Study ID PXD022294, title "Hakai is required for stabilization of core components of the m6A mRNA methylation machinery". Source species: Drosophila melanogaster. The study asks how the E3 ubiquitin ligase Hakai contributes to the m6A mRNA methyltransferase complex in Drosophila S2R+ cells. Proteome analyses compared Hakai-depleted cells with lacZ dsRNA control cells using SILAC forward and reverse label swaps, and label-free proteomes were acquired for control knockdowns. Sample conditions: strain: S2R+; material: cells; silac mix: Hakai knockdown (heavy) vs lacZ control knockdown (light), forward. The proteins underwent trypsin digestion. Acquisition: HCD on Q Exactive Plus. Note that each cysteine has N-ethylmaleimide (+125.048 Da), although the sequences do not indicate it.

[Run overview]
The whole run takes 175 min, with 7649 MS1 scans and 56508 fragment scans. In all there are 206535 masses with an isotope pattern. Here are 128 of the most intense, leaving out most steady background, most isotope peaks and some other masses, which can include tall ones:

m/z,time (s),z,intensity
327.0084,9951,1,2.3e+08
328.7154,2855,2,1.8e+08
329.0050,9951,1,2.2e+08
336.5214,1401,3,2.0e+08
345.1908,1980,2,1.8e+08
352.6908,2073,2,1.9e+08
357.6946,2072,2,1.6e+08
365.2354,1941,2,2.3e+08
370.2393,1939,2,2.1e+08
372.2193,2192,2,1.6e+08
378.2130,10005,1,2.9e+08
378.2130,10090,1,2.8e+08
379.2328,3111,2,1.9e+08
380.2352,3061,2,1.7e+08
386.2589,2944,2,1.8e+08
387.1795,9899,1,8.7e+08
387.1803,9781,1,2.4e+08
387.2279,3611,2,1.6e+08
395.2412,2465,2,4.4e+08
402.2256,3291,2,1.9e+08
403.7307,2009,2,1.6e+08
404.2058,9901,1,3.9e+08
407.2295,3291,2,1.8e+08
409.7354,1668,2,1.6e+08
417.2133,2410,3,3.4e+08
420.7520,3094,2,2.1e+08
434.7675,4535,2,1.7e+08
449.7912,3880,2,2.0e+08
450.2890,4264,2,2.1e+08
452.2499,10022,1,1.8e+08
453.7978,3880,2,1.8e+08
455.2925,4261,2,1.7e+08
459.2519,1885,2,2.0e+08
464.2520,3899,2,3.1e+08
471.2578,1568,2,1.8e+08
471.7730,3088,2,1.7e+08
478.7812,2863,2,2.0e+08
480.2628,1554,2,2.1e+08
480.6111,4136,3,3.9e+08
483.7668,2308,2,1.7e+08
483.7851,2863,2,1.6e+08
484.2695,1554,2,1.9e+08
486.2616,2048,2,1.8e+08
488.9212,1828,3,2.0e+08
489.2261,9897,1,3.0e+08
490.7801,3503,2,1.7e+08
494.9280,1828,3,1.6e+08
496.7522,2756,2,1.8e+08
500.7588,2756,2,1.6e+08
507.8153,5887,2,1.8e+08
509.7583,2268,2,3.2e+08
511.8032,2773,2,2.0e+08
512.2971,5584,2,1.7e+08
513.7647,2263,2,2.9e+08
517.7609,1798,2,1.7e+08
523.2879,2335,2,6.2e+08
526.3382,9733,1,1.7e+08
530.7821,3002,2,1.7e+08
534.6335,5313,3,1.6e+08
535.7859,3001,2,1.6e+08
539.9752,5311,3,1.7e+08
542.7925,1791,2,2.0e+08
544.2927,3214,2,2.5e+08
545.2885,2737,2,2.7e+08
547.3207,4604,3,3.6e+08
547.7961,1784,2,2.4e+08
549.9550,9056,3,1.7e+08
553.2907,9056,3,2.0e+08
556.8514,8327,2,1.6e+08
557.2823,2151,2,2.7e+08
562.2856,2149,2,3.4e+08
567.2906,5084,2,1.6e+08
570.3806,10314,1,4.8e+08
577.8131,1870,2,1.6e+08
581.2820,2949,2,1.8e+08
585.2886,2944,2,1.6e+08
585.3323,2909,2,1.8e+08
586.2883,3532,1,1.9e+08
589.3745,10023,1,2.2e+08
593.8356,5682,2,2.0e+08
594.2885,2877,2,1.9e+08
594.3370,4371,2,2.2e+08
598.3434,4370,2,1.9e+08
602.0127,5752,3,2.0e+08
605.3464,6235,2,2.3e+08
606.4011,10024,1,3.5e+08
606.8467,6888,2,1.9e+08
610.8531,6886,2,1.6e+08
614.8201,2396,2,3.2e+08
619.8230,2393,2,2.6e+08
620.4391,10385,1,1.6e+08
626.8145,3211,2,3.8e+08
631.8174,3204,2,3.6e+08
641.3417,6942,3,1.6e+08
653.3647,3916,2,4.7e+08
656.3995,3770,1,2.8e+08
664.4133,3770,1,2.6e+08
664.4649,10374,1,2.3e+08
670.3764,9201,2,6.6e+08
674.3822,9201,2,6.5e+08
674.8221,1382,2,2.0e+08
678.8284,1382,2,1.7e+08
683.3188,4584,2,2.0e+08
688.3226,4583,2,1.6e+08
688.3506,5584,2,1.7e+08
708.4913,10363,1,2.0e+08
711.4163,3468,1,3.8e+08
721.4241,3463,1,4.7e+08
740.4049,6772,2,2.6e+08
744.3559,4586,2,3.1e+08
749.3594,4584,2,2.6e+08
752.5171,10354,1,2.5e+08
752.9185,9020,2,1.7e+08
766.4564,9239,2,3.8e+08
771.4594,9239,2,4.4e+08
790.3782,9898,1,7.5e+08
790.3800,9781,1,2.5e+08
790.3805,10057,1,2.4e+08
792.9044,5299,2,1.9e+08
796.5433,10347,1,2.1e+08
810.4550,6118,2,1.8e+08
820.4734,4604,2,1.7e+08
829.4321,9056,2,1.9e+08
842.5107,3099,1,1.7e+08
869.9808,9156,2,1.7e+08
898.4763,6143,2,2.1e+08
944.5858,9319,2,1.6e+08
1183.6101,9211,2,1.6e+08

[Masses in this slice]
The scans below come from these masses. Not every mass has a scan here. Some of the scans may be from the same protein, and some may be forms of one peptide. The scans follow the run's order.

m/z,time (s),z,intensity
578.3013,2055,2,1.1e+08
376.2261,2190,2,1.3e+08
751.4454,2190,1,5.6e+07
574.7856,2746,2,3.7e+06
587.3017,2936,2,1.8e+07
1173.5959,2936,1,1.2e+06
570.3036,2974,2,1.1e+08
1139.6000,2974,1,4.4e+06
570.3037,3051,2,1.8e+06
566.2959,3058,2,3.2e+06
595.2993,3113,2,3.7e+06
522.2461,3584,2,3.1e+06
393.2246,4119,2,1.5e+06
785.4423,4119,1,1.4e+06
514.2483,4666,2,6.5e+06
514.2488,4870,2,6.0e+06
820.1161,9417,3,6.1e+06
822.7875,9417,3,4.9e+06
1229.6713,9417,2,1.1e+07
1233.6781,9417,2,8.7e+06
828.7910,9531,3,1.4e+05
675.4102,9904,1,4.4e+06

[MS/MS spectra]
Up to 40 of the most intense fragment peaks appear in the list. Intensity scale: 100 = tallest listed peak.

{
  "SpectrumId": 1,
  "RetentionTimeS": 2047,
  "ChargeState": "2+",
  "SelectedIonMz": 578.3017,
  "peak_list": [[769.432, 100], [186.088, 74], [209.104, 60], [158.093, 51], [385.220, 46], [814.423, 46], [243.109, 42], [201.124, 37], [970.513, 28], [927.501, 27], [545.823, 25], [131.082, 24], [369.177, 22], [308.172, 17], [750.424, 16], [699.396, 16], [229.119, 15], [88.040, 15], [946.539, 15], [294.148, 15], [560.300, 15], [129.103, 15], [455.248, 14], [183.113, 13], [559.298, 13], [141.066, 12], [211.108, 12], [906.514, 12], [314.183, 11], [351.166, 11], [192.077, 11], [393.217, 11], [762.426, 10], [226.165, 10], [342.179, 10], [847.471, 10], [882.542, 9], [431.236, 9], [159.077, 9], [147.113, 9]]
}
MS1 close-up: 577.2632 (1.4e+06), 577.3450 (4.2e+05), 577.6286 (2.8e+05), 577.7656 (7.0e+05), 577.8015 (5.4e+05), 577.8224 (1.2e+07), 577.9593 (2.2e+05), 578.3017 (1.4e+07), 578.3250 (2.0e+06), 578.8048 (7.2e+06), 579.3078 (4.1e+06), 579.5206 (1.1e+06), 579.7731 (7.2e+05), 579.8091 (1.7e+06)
First choice: NAGVDGAM(ox)VVAK(+8) (favoured, 70%)
Fragment annotation: 226.17 [y2+]; 699.40 [y7+]; 814.42 [y8+]; 970.51 [y10+]; 186.09 [b2+]; 243.11 [b3+]; 342.18 [b4+]; 750.42 [y8-CH4SO+]; 906.51 [y10-CH4SO+]; 158.09 [a2+]; 314.18 [a4+]; 88.04 [D immonium]

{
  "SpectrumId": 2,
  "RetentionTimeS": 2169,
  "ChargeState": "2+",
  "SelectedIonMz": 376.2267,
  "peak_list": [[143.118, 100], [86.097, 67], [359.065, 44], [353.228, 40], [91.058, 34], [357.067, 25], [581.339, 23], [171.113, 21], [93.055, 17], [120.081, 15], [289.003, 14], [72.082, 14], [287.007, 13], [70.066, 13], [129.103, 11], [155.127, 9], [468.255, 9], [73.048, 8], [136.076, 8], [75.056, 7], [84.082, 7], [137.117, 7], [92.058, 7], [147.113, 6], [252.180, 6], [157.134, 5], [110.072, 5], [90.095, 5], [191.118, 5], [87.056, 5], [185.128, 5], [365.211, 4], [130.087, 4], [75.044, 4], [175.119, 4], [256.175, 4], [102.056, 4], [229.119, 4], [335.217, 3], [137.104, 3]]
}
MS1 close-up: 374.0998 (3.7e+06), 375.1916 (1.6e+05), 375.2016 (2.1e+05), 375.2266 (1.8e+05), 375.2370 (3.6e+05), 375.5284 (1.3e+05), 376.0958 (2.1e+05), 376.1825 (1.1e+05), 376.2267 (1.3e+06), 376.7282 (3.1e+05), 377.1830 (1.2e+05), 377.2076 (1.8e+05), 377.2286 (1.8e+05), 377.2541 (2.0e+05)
First choice: GIIDPTK(+8) (secure, 99%)
Fragment annotation: 155.13 [y1+]; 256.18 [y2+]; 353.23 [y3+]; 468.26 [y4+]; 581.34 [y5+]; 171.11 [b2+]; 137.12 [y1-H2O+]; 335.22 [y3-H2O+]; 143.12 [a2+]; 229.12 [int ID]; 70.07 [P immonium]; 86.10 [L/I immonium]

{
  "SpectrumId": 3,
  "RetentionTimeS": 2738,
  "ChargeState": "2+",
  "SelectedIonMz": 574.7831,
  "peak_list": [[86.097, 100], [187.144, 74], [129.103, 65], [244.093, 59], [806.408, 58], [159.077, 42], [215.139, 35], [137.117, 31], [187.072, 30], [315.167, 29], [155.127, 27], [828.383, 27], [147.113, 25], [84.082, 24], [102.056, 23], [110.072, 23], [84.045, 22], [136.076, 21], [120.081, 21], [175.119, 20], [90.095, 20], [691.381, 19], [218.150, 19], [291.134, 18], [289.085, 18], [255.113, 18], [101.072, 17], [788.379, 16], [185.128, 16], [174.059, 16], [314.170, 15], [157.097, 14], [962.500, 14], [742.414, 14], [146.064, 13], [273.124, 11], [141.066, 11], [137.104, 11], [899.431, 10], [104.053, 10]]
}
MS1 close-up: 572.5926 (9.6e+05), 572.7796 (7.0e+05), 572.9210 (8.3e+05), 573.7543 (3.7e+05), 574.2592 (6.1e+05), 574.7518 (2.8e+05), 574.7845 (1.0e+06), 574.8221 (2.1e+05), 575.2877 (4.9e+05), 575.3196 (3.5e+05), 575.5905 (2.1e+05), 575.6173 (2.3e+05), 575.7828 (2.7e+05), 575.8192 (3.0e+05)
First choice: N(deam)AGVDGAM(ox)VVAK (probable, 90%)
Fragment annotation: 147.11 [y1+]; 218.15 [y2+]; 691.38 [y7+]; 806.41 [y8+]; 962.50 [y10+]; 187.07 [b2+]; 244.09 [b3+]; 129.10 [y1-H2O+]; 742.41 [y8-CH4SO+]; 159.08 [a2+]; 84.08 [K-NH3 immonium]; 104.05 [M immonium]

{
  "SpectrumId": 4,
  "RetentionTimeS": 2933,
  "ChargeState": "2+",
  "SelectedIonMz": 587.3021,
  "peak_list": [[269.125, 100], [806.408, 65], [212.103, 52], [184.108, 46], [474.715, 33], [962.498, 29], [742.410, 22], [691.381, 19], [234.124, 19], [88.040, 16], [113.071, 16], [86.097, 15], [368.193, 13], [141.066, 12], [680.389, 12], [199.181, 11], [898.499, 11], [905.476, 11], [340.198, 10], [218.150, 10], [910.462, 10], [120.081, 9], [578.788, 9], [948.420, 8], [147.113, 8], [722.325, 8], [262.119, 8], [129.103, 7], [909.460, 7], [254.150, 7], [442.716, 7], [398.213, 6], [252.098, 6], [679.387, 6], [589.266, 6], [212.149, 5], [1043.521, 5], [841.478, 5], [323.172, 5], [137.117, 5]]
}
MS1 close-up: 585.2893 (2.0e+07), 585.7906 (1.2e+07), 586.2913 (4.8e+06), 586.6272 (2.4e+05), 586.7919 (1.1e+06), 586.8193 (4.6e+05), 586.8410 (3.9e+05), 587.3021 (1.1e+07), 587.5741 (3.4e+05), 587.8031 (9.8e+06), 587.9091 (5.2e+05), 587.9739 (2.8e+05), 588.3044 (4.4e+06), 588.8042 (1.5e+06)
Against scan 3, this peptide measures about 25.04 Da heavier. Shared peaks include scan 3's y1+, y2+, y7+, y8+ and y10+. Moved by the same mass: scan 3's b2+ to 212.10, b3+ to 269.13.
First choice: (+26)-NAGVDGAM(ox)VVAK (probable, 85%)
Fragment annotation: 147.11 [y1+]; 218.15 [y2+]; 691.38 [y7+]; 806.41 [y8+]; 905.48 [y9+]; 962.50 [y10+]; 141.07 [b1+]; 212.10 [b2+]; 269.13 [b3+]; 368.19 [b4+]; 129.10 [y1-H2O+]; 742.41 [y8-CH4SO+]; 841.48 [y9-CH4SO+]; 898.50 [y10-CH4SO+]; 252.10 [b3-NH3+]; 113.07 [a1+]; 184.11 [a2+]; 340.20 [a4+]; 578.79 [prec-NH3++]; 88.04 [D immonium]

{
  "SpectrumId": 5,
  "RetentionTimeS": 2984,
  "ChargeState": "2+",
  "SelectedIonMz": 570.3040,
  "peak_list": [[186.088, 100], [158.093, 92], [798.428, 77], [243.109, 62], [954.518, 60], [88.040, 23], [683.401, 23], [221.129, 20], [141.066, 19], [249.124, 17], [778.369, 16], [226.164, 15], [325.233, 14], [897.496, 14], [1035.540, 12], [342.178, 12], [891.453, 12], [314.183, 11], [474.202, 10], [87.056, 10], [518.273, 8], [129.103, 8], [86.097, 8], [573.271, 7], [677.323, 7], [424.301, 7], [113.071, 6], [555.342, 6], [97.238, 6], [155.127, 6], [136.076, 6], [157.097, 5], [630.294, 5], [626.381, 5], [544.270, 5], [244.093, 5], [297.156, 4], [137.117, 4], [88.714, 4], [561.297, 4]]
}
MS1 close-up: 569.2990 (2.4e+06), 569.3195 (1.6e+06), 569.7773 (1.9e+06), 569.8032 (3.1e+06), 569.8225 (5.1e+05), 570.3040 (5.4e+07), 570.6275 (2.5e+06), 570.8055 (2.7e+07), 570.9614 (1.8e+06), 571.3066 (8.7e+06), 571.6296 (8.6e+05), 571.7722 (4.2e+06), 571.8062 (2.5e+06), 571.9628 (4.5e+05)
First choice: NAGVDGAMVVAK(+8) (secure, 99%)
Fragment annotation: 155.13 [y1+]; 226.16 [y2+]; 325.23 [y3+]; 424.30 [y4+]; 555.34 [y5+]; 626.38 [y6+]; 683.40 [y7+]; 798.43 [y8+]; 897.50 [y9+]; 954.52 [y10+]; 186.09 [b2+]; 243.11 [b3+]; 342.18 [b4+]; 137.12 [y1-H2O+]; 87.06 [a1+]; 158.09 [a2+]; 314.18 [a4+]; 561.30 [prec-H2O++]; 129.10 [int GV-CO]; 157.10 [int GV]; 244.09 [int DGA]; 88.04 [D immonium]

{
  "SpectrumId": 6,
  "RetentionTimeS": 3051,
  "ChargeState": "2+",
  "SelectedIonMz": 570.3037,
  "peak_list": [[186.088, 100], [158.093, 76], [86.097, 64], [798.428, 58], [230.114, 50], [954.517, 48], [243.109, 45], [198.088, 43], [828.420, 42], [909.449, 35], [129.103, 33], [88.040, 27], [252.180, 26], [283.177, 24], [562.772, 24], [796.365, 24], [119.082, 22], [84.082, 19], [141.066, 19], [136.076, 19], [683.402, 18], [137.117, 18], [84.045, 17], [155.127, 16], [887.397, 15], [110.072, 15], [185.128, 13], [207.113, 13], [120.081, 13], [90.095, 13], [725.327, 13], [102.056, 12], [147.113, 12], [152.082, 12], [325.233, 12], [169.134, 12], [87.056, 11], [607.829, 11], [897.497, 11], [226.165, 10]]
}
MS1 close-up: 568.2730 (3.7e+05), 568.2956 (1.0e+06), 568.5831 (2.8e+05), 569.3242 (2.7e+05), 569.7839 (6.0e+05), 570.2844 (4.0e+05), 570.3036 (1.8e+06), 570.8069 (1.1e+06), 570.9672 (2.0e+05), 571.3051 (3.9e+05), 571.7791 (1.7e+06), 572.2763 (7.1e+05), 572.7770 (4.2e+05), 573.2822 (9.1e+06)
Same precursor as scan 5. The peaks in common include scan 5's b3+, y1+, y2+, y3+, y7+, y8+, y9+ and y10+.
First choice: NAGVDGAMVVAK(+8) (secure, 99%)
Fragment annotation: 155.13 [y1+]; 226.17 [y2+]; 325.23 [y3+]; 683.40 [y7+]; 798.43 [y8+]; 897.50 [y9+]; 954.52 [y10+]; 186.09 [b2+]; 243.11 [b3+]; 137.12 [y1-H2O+]; 87.06 [a1+]; 158.09 [a2+]; 88.04 [D immonium]

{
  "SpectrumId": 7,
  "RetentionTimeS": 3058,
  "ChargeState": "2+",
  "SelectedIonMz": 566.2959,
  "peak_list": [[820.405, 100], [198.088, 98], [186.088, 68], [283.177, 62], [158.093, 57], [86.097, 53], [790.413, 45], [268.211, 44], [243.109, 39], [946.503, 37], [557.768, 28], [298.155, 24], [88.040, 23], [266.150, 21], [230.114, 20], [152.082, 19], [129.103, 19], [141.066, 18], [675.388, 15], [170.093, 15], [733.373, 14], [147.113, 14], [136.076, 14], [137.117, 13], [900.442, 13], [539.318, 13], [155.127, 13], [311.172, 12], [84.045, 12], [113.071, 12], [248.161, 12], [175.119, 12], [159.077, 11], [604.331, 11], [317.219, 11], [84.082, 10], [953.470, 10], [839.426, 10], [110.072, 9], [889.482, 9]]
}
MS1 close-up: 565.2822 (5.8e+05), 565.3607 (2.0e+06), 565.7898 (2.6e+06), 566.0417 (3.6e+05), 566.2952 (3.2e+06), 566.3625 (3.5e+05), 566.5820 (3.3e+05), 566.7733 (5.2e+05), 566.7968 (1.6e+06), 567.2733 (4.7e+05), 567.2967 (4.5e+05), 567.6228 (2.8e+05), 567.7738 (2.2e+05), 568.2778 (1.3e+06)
Relative to scan 6, the neutral mass is about 8.02 Da lighter. Shared peaks include scan 6's b2+ and b3+. Moved by the same mass: that scan's y1+ to 147.11, y3+ to 317.22, y7+ to 675.39, y8+ to 790.41, y9+ to 889.48.
First choice: NAGVDGAMVVAK (secure, 99%)
Fragment annotation: 147.11 [y1+]; 317.22 [y3+]; 675.39 [y7+]; 790.41 [y8+]; 889.48 [y9+]; 946.50 [y10+]; 186.09 [b2+]; 243.11 [b3+]; 129.10 [y1-H2O+]; 158.09 [a2+]; 84.08 [K-NH3 immonium]; 88.04 [D immonium]

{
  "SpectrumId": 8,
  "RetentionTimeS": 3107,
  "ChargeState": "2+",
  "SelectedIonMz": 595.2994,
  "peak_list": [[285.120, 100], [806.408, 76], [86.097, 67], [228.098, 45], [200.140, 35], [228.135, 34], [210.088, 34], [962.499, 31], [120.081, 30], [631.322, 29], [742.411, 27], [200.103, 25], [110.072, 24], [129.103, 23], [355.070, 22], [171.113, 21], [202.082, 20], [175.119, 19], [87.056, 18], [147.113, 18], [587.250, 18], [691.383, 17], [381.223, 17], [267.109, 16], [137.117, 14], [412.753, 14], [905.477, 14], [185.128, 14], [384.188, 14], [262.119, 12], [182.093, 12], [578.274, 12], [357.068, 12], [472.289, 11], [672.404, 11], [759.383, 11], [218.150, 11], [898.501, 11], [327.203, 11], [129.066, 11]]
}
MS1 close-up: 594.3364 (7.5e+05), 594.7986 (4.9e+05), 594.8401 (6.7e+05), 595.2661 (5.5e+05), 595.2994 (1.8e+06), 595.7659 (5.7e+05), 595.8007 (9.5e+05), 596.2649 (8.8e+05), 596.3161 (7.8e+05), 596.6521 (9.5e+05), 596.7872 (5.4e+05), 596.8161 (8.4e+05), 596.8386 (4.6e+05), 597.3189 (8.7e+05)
Compared with scan 4, this peptide measures about 15.99 Da heavier. The peaks in common include that scan's y1+, y2+, y7+, y8+, y9+ and y10+. Shifted by that mass: that scan's b2+ to 228.10, b3+ to 285.12, b4+ to 384.19.
First choice: (ac)-NAGVDGAM(ox)VVAK (probable, 85%)
Fragment annotation: 147.11 [y1+]; 218.15 [y2+]; 691.38 [y7+]; 806.41 [y8+]; 905.48 [y9+]; 962.50 [y10+]; 228.10 [b2+]; 285.12 [b3+]; 384.19 [b4+]; 129.10 [y1-H2O+]; 200.14 [y2-H2O+]; 742.41 [y8-CH4SO+]; 898.50 [y10-CH4SO+]; 210.09 [b2-H2O+]; 267.11 [b3-H2O+]; 129.07 [a1+]; 200.10 [a2+]; 171.11 [int VA]; 228.14 [int AGV]; 87.06 [N immonium]

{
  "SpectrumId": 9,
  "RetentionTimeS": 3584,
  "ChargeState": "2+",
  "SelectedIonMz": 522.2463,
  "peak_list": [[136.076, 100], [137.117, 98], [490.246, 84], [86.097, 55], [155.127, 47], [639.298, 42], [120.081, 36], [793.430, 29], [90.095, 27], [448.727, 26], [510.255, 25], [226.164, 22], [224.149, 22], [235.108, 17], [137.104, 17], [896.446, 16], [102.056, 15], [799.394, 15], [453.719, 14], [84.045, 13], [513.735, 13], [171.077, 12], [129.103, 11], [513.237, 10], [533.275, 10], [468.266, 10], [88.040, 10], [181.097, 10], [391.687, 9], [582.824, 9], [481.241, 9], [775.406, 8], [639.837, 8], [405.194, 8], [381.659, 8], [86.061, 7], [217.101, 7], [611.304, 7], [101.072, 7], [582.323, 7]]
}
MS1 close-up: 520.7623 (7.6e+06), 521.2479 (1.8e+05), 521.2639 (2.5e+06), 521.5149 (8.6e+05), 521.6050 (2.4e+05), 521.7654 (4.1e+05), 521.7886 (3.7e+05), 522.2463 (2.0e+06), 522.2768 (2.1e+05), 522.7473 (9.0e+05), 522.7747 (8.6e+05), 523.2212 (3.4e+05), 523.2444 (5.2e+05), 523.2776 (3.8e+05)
First choice: M(ox)PCMTIAK(+8) (secure, 99%)
Fragment annotation: 155.13 [y1+]; 226.16 [y2+]; 799.39 [y6+]; 896.45 [y7+]; 448.73 [y7++]; 137.12 [y1-H2O+]; 391.69 [y6-NH3++]; 181.10 [b2-CH4SO+]; 217.10 [a2+]; 490.25 [prec-CH4SO++]; 513.24 [prec-H2O++]; 513.74 [prec-NH3++]; 86.10 [L/I immonium]

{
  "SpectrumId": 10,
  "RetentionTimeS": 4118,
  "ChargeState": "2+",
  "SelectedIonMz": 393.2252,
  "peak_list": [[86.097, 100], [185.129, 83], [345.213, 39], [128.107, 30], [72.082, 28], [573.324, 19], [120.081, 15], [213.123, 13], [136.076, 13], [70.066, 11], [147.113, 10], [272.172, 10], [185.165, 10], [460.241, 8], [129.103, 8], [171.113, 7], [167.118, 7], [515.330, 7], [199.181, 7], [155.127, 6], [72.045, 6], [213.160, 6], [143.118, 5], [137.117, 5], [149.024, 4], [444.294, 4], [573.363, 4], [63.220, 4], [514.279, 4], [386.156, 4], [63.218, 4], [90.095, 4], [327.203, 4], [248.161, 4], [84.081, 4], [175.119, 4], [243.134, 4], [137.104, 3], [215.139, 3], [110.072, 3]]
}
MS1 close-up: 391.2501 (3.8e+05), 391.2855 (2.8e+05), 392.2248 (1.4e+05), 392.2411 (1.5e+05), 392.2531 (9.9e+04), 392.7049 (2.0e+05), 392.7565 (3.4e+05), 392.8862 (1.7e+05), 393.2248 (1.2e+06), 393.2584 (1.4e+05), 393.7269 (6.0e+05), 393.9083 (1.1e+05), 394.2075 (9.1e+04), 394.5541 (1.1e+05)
First choice: (ac)-GIIDPTK (probable, 85%)
Fragment annotation: 147.11 [y1+]; 248.16 [y2+]; 345.21 [y3+]; 460.24 [y4+]; 573.32 [y5+]; 213.12 [b2+]; 129.10 [y1-H2O+]; 327.20 [y3-H2O+]; 72.05 [a1+]; 185.13 [a2+]; 70.07 [P immonium]; 84.08 [K-NH3 immonium]; 86.10 [L/I immonium]

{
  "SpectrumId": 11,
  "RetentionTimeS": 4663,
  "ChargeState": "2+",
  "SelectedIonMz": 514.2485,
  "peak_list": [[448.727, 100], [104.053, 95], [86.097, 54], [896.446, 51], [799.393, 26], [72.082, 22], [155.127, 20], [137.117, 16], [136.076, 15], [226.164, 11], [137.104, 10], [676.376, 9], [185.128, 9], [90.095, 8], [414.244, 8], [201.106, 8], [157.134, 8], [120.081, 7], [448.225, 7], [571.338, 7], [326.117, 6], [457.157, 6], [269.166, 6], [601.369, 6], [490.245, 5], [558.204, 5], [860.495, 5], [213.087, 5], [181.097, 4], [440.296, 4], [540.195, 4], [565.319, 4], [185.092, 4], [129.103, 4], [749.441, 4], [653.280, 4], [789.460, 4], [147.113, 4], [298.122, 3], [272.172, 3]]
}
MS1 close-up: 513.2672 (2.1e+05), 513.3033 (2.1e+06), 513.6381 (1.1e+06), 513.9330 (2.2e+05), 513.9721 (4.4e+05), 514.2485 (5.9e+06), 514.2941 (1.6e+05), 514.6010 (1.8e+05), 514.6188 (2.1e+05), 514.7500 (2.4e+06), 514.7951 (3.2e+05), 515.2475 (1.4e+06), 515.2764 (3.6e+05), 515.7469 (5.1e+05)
Compared with scan 9, the neutral mass is about 16.00 Da lighter. Shared peaks include scan 9's y1+, y2+, y6+, y7+ and y7++.
First choice: MPCMTIAK(+8) (secure, 99%)
Fragment annotation: 155.13 [y1+]; 226.16 [y2+]; 440.30 [y4+]; 571.34 [y5+]; 799.39 [y6+]; 896.45 [y7+]; 448.73 [y7++]; 457.16 [b3+]; 137.12 [y1-H2O+]; 201.11 [a2+]; 157.13 [int IA-CO]; 185.13 [int IA]; 298.12 [int PC-CO]; 326.12 [int PC]; 558.20 [int PCMT]; 86.10 [L/I immonium]; 104.05 [M immonium]

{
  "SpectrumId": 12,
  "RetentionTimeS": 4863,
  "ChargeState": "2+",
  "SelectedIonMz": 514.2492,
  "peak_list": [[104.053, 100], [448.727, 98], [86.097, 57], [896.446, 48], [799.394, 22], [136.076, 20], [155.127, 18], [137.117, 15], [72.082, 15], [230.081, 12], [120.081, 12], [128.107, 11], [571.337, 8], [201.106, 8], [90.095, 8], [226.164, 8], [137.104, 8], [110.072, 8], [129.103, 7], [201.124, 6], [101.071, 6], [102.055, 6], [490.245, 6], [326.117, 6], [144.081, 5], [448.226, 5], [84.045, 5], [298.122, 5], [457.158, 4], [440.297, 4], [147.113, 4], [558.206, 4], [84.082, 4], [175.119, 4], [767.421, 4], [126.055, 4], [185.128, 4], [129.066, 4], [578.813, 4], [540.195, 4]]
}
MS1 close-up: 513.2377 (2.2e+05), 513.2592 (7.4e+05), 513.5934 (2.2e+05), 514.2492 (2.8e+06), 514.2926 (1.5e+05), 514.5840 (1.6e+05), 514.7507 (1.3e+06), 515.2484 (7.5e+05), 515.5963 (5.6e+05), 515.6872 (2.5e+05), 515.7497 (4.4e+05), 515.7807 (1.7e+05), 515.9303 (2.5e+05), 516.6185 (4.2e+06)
The same precursor as scan 11, but 3 min later. Shared peaks include scan 11's b3+, y1+, y2+, y4+, y5+, y6+, y7+ and y7++.
First choice: MPCMTIAK(+8) (secure, 99%)
Fragment annotation: 155.13 [y1+]; 226.16 [y2+]; 440.30 [y4+]; 571.34 [y5+]; 799.39 [y6+]; 896.45 [y7+]; 448.73 [y7++]; 457.16 [b3+]; 137.12 [y1-H2O+]; 201.11 [a2+]; 185.13 [int IA]; 298.12 [int PC-CO]; 326.12 [int PC]; 558.21 [int PCMT]; 86.10 [L/I immonium]; 104.05 [M immonium]

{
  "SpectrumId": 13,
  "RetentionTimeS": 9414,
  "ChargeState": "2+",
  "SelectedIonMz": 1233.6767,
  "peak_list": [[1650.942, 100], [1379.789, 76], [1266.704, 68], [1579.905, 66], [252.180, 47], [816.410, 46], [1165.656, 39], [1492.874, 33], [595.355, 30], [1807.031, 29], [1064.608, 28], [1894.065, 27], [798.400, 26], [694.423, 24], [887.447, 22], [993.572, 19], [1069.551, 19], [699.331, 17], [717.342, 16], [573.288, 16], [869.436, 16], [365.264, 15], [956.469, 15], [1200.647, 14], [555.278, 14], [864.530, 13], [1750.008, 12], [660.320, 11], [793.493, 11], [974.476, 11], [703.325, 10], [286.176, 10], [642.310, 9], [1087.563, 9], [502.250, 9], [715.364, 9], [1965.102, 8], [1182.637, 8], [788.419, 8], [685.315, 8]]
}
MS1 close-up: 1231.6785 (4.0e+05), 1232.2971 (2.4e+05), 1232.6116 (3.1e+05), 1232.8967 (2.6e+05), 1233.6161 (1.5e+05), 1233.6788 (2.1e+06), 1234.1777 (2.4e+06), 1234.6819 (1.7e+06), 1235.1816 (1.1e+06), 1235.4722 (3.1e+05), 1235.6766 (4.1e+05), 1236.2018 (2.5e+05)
First choice: TAITDASGVASLLTTAEAVVTEIPK(+8) (secure, 99%)
Fragment annotation: 252.18 [y2+]; 365.26 [y3+]; 595.36 [y5+]; 694.42 [y6+]; 793.49 [y7+]; 864.53 [y8+]; 993.57 [y9+]; 1064.61 [y10+]; 1165.66 [y11+]; 1266.70 [y12+]; 1379.79 [y13+]; 1492.87 [y14+]; 1579.91 [y15+]; 1650.94 [y16+]; 1750.01 [y17+]; 1807.03 [y18+]; 1894.07 [y19+]; 1965.10 [y20+]; 286.18 [b3+]; 502.25 [b5+]; 573.29 [b6+]; 660.32 [b7+]; 717.34 [b8+]; 816.41 [b9+]; 887.45 [b10+]; 974.48 [b11+]; 1087.56 [b12+]; 1200.65 [b13+]; 555.28 [b6-H2O+]; 642.31 [b7-H2O+]; 699.33 [b8-H2O+]; 798.40 [b9-H2O+]; 869.44 [b10-H2O+]; 956.47 [b11-H2O+]; 1069.55 [b12-H2O+]; 1182.64 [b13-H2O+]; 788.42 [a9+]

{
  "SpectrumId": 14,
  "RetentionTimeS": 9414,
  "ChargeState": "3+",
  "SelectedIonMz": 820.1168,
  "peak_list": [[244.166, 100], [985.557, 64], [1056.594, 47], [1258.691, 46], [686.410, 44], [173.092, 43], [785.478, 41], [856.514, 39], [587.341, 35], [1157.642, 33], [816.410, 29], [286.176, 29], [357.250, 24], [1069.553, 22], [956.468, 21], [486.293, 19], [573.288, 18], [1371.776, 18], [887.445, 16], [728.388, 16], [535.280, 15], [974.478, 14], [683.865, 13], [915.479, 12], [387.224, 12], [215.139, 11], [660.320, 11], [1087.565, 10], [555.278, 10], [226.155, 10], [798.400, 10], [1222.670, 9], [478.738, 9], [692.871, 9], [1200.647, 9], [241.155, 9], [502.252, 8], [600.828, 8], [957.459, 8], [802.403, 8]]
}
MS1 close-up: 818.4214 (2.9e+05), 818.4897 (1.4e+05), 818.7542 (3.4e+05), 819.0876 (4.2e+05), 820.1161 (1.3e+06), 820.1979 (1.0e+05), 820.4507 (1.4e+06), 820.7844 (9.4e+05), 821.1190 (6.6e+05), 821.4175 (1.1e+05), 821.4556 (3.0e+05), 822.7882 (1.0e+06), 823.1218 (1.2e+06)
Relative to scan 13, the neutral mass is about 8.01 Da lighter. Recurring here: scan 13's b5+, b6+, b7+, b9+, b10+, b11+, b12+ and b13+. Moved by the same mass: scan 13's y2+ to 244.17, y3+ to 357.25, y5+ to 587.34, y6+ to 686.41, y7+ to 785.48.
First choice: TAITDASGVASLLTTAEAVVTEIPK (secure, 99%)
Fragment annotation: 244.17 [y2+]; 357.25 [y3+]; 486.29 [y4+]; 587.34 [y5+]; 686.41 [y6+]; 785.48 [y7+]; 856.51 [y8+]; 985.56 [y9+]; 1056.59 [y10+]; 1157.64 [y11+]; 1258.69 [y12+]; 1371.78 [y13+]; 173.09 [b2+]; 286.18 [b3+]; 387.22 [b4+]; 502.25 [b5+]; 573.29 [b6+]; 660.32 [b7+]; 816.41 [b9+]; 887.45 [b10+]; 974.48 [b11+]; 1087.57 [b12+]; 1200.65 [b13+]; 226.16 [y2-H2O+]; 555.28 [b6-H2O+]; 798.40 [b9-H2O+]; 956.47 [b11-H2O+]; 1069.55 [b12-H2O+]; 215.14 [int IT]

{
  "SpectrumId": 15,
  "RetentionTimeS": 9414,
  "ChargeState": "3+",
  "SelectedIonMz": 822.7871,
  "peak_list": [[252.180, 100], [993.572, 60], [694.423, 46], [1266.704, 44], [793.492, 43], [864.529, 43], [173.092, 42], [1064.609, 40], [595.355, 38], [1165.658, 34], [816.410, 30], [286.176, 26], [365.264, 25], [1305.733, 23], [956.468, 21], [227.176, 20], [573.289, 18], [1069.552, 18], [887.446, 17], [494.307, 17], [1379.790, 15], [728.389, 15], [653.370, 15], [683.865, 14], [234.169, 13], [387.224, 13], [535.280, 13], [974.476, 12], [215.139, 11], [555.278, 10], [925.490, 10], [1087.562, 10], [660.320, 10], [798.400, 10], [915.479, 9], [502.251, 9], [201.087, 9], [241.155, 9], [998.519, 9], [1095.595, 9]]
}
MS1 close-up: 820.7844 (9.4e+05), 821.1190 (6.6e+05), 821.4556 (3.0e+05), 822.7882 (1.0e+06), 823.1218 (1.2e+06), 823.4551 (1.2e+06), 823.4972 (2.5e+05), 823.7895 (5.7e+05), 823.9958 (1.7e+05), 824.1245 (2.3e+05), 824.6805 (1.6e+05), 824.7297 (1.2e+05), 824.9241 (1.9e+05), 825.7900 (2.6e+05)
The same neutral mass as scan 13, in a different charge state and at about the same time. The peaks in common include that scan's y6+, y7+, y8+, y9+, y10+, y11+, y12+ and y13+.
First choice: TAITDASGVASLLTTAEAVVTEIPK(+8) (secure, 99%)
Fragment annotation: 252.18 [y2+]; 365.26 [y3+]; 494.31 [y4+]; 595.36 [y5+]; 694.42 [y6+]; 793.49 [y7+]; 864.53 [y8+]; 993.57 [y9+]; 1064.61 [y10+]; 1165.66 [y11+]; 1266.70 [y12+]; 1379.79 [y13+]; 173.09 [b2+]; 286.18 [b3+]; 387.22 [b4+]; 502.25 [b5+]; 573.29 [b6+]; 660.32 [b7+]; 816.41 [b9+]; 887.45 [b10+]; 974.48 [b11+]; 1087.56 [b12+]; 234.17 [y2-H2O+]; 555.28 [b6-H2O+]; 798.40 [b9-H2O+]; 956.47 [b11-H2O+]; 1069.55 [b12-H2O+]; 201.09 [int AE]; 215.14 [int IT]; 227.18 [int LL]

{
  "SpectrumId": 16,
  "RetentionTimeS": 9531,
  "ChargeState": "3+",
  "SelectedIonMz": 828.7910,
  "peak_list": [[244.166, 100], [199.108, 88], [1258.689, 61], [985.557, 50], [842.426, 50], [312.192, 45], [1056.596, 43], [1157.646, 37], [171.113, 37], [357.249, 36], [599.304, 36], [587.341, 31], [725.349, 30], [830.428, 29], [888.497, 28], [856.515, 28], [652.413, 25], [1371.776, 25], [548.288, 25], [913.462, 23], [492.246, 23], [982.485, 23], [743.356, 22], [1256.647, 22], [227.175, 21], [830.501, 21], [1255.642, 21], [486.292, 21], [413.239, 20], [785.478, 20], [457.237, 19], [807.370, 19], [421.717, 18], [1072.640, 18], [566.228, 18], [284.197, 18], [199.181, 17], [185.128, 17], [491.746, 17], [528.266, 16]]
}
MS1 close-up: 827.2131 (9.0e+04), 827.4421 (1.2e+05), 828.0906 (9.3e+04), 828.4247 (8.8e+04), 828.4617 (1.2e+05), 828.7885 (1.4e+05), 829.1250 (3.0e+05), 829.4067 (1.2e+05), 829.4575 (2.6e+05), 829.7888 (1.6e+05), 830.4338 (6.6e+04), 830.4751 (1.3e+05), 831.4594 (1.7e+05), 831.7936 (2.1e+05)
Relative to scan 14, the neutral mass is about 26.02 Da heavier. The peaks in common include that scan's y5+, y7+, y8+, y9+, y10+, y11+, y12+ and y13+. Moved by the same mass: that scan's b2+ to 199.11, b3+ to 312.19, b4+ to 413.24, b5+ to 528.27, b6+ to 599.30.
First choice: (+26)-TAITDASGVASLLTTAEAVVTEIPK (probable, 90%)
Fragment annotation: 244.17 [y2+]; 357.25 [y3+]; 486.29 [y4+]; 587.34 [y5+]; 785.48 [y7+]; 856.52 [y8+]; 985.56 [y9+]; 1056.60 [y10+]; 1157.65 [y11+]; 1258.69 [y12+]; 1371.78 [y13+]; 199.11 [b2+]; 312.19 [b3+]; 413.24 [b4+]; 528.27 [b5+]; 599.30 [b6+]; 743.36 [b8+]; 842.43 [b9+]; 913.46 [b10+]; 725.35 [b8-H2O+]; 982.49 [b11-H2O+]; 171.11 [a2+]; 284.20 [a3+]; 185.13 [int AI]; 199.18 [int LL-CO]; 227.18 [int LL]

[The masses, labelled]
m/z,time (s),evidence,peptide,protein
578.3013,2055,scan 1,NAGVDGAM(ox)VVAK(+8) (uncertain),"Hsp60A (or a close relative), if the peptide is right"
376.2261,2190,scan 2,GIIDPTK(+8),Hsp60A (or a close relative)
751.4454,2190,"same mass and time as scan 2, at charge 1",GIIDPTK(+8),Hsp60A (or a close relative)
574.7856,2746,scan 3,N(deam)AGVDGAM(ox)VVAK,Hsp60A (or a close relative)
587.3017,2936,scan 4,(+26)-NAGVDGAM(ox)VVAK,Hsp60A (or a close relative)
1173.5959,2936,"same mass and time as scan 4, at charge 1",(+26)-NAGVDGAM(ox)VVAK,Hsp60A (or a close relative)
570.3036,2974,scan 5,NAGVDGAMVVAK(+8),Hsp60A (or a close relative)
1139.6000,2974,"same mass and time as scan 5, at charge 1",NAGVDGAMVVAK(+8),Hsp60A (or a close relative)
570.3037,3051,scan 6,NAGVDGAMVVAK(+8),Hsp60A (or a close relative)
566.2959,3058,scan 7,NAGVDGAMVVAK,Hsp60A (or a close relative)
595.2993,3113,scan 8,(ac)-NAGVDGAM(ox)VVAK,Hsp60A (or a close relative)
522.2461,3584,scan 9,M(ox)PCMTIAK(+8),Hsp60A
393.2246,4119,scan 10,(ac)-GIIDPTK,Hsp60A (or a close relative)
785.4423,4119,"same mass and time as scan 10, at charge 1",(ac)-GIIDPTK,Hsp60A (or a close relative)
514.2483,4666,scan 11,MPCMTIAK(+8),Hsp60A
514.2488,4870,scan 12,MPCMTIAK(+8),Hsp60A
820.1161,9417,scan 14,TAITDASGVASLLTTAEAVVTEIPK,Hsp60A
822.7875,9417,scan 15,TAITDASGVASLLTTAEAVVTEIPK(+8),Hsp60A
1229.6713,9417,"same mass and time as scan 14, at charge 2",TAITDASGVASLLTTAEAVVTEIPK,Hsp60A
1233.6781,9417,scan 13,TAITDASGVASLLTTAEAVVTEIPK(+8),Hsp60A
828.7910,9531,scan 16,(+26)-TAITDASGVASLLTTAEAVVTEIPK,Hsp60A
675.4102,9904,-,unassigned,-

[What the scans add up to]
- Scans 2, 3, 4, 5, 6, 7, 8, 9, 10, 11, 12, 13, 14, 15 and 16: 4 peptides of Heat shock protein 60A (Hsp60A, O02649). These scans cover residues 470-489, 513-519 and 523-547 of its 573 residues. 2 of the peptides could also come from a close relative. Scan 1 may belong here too.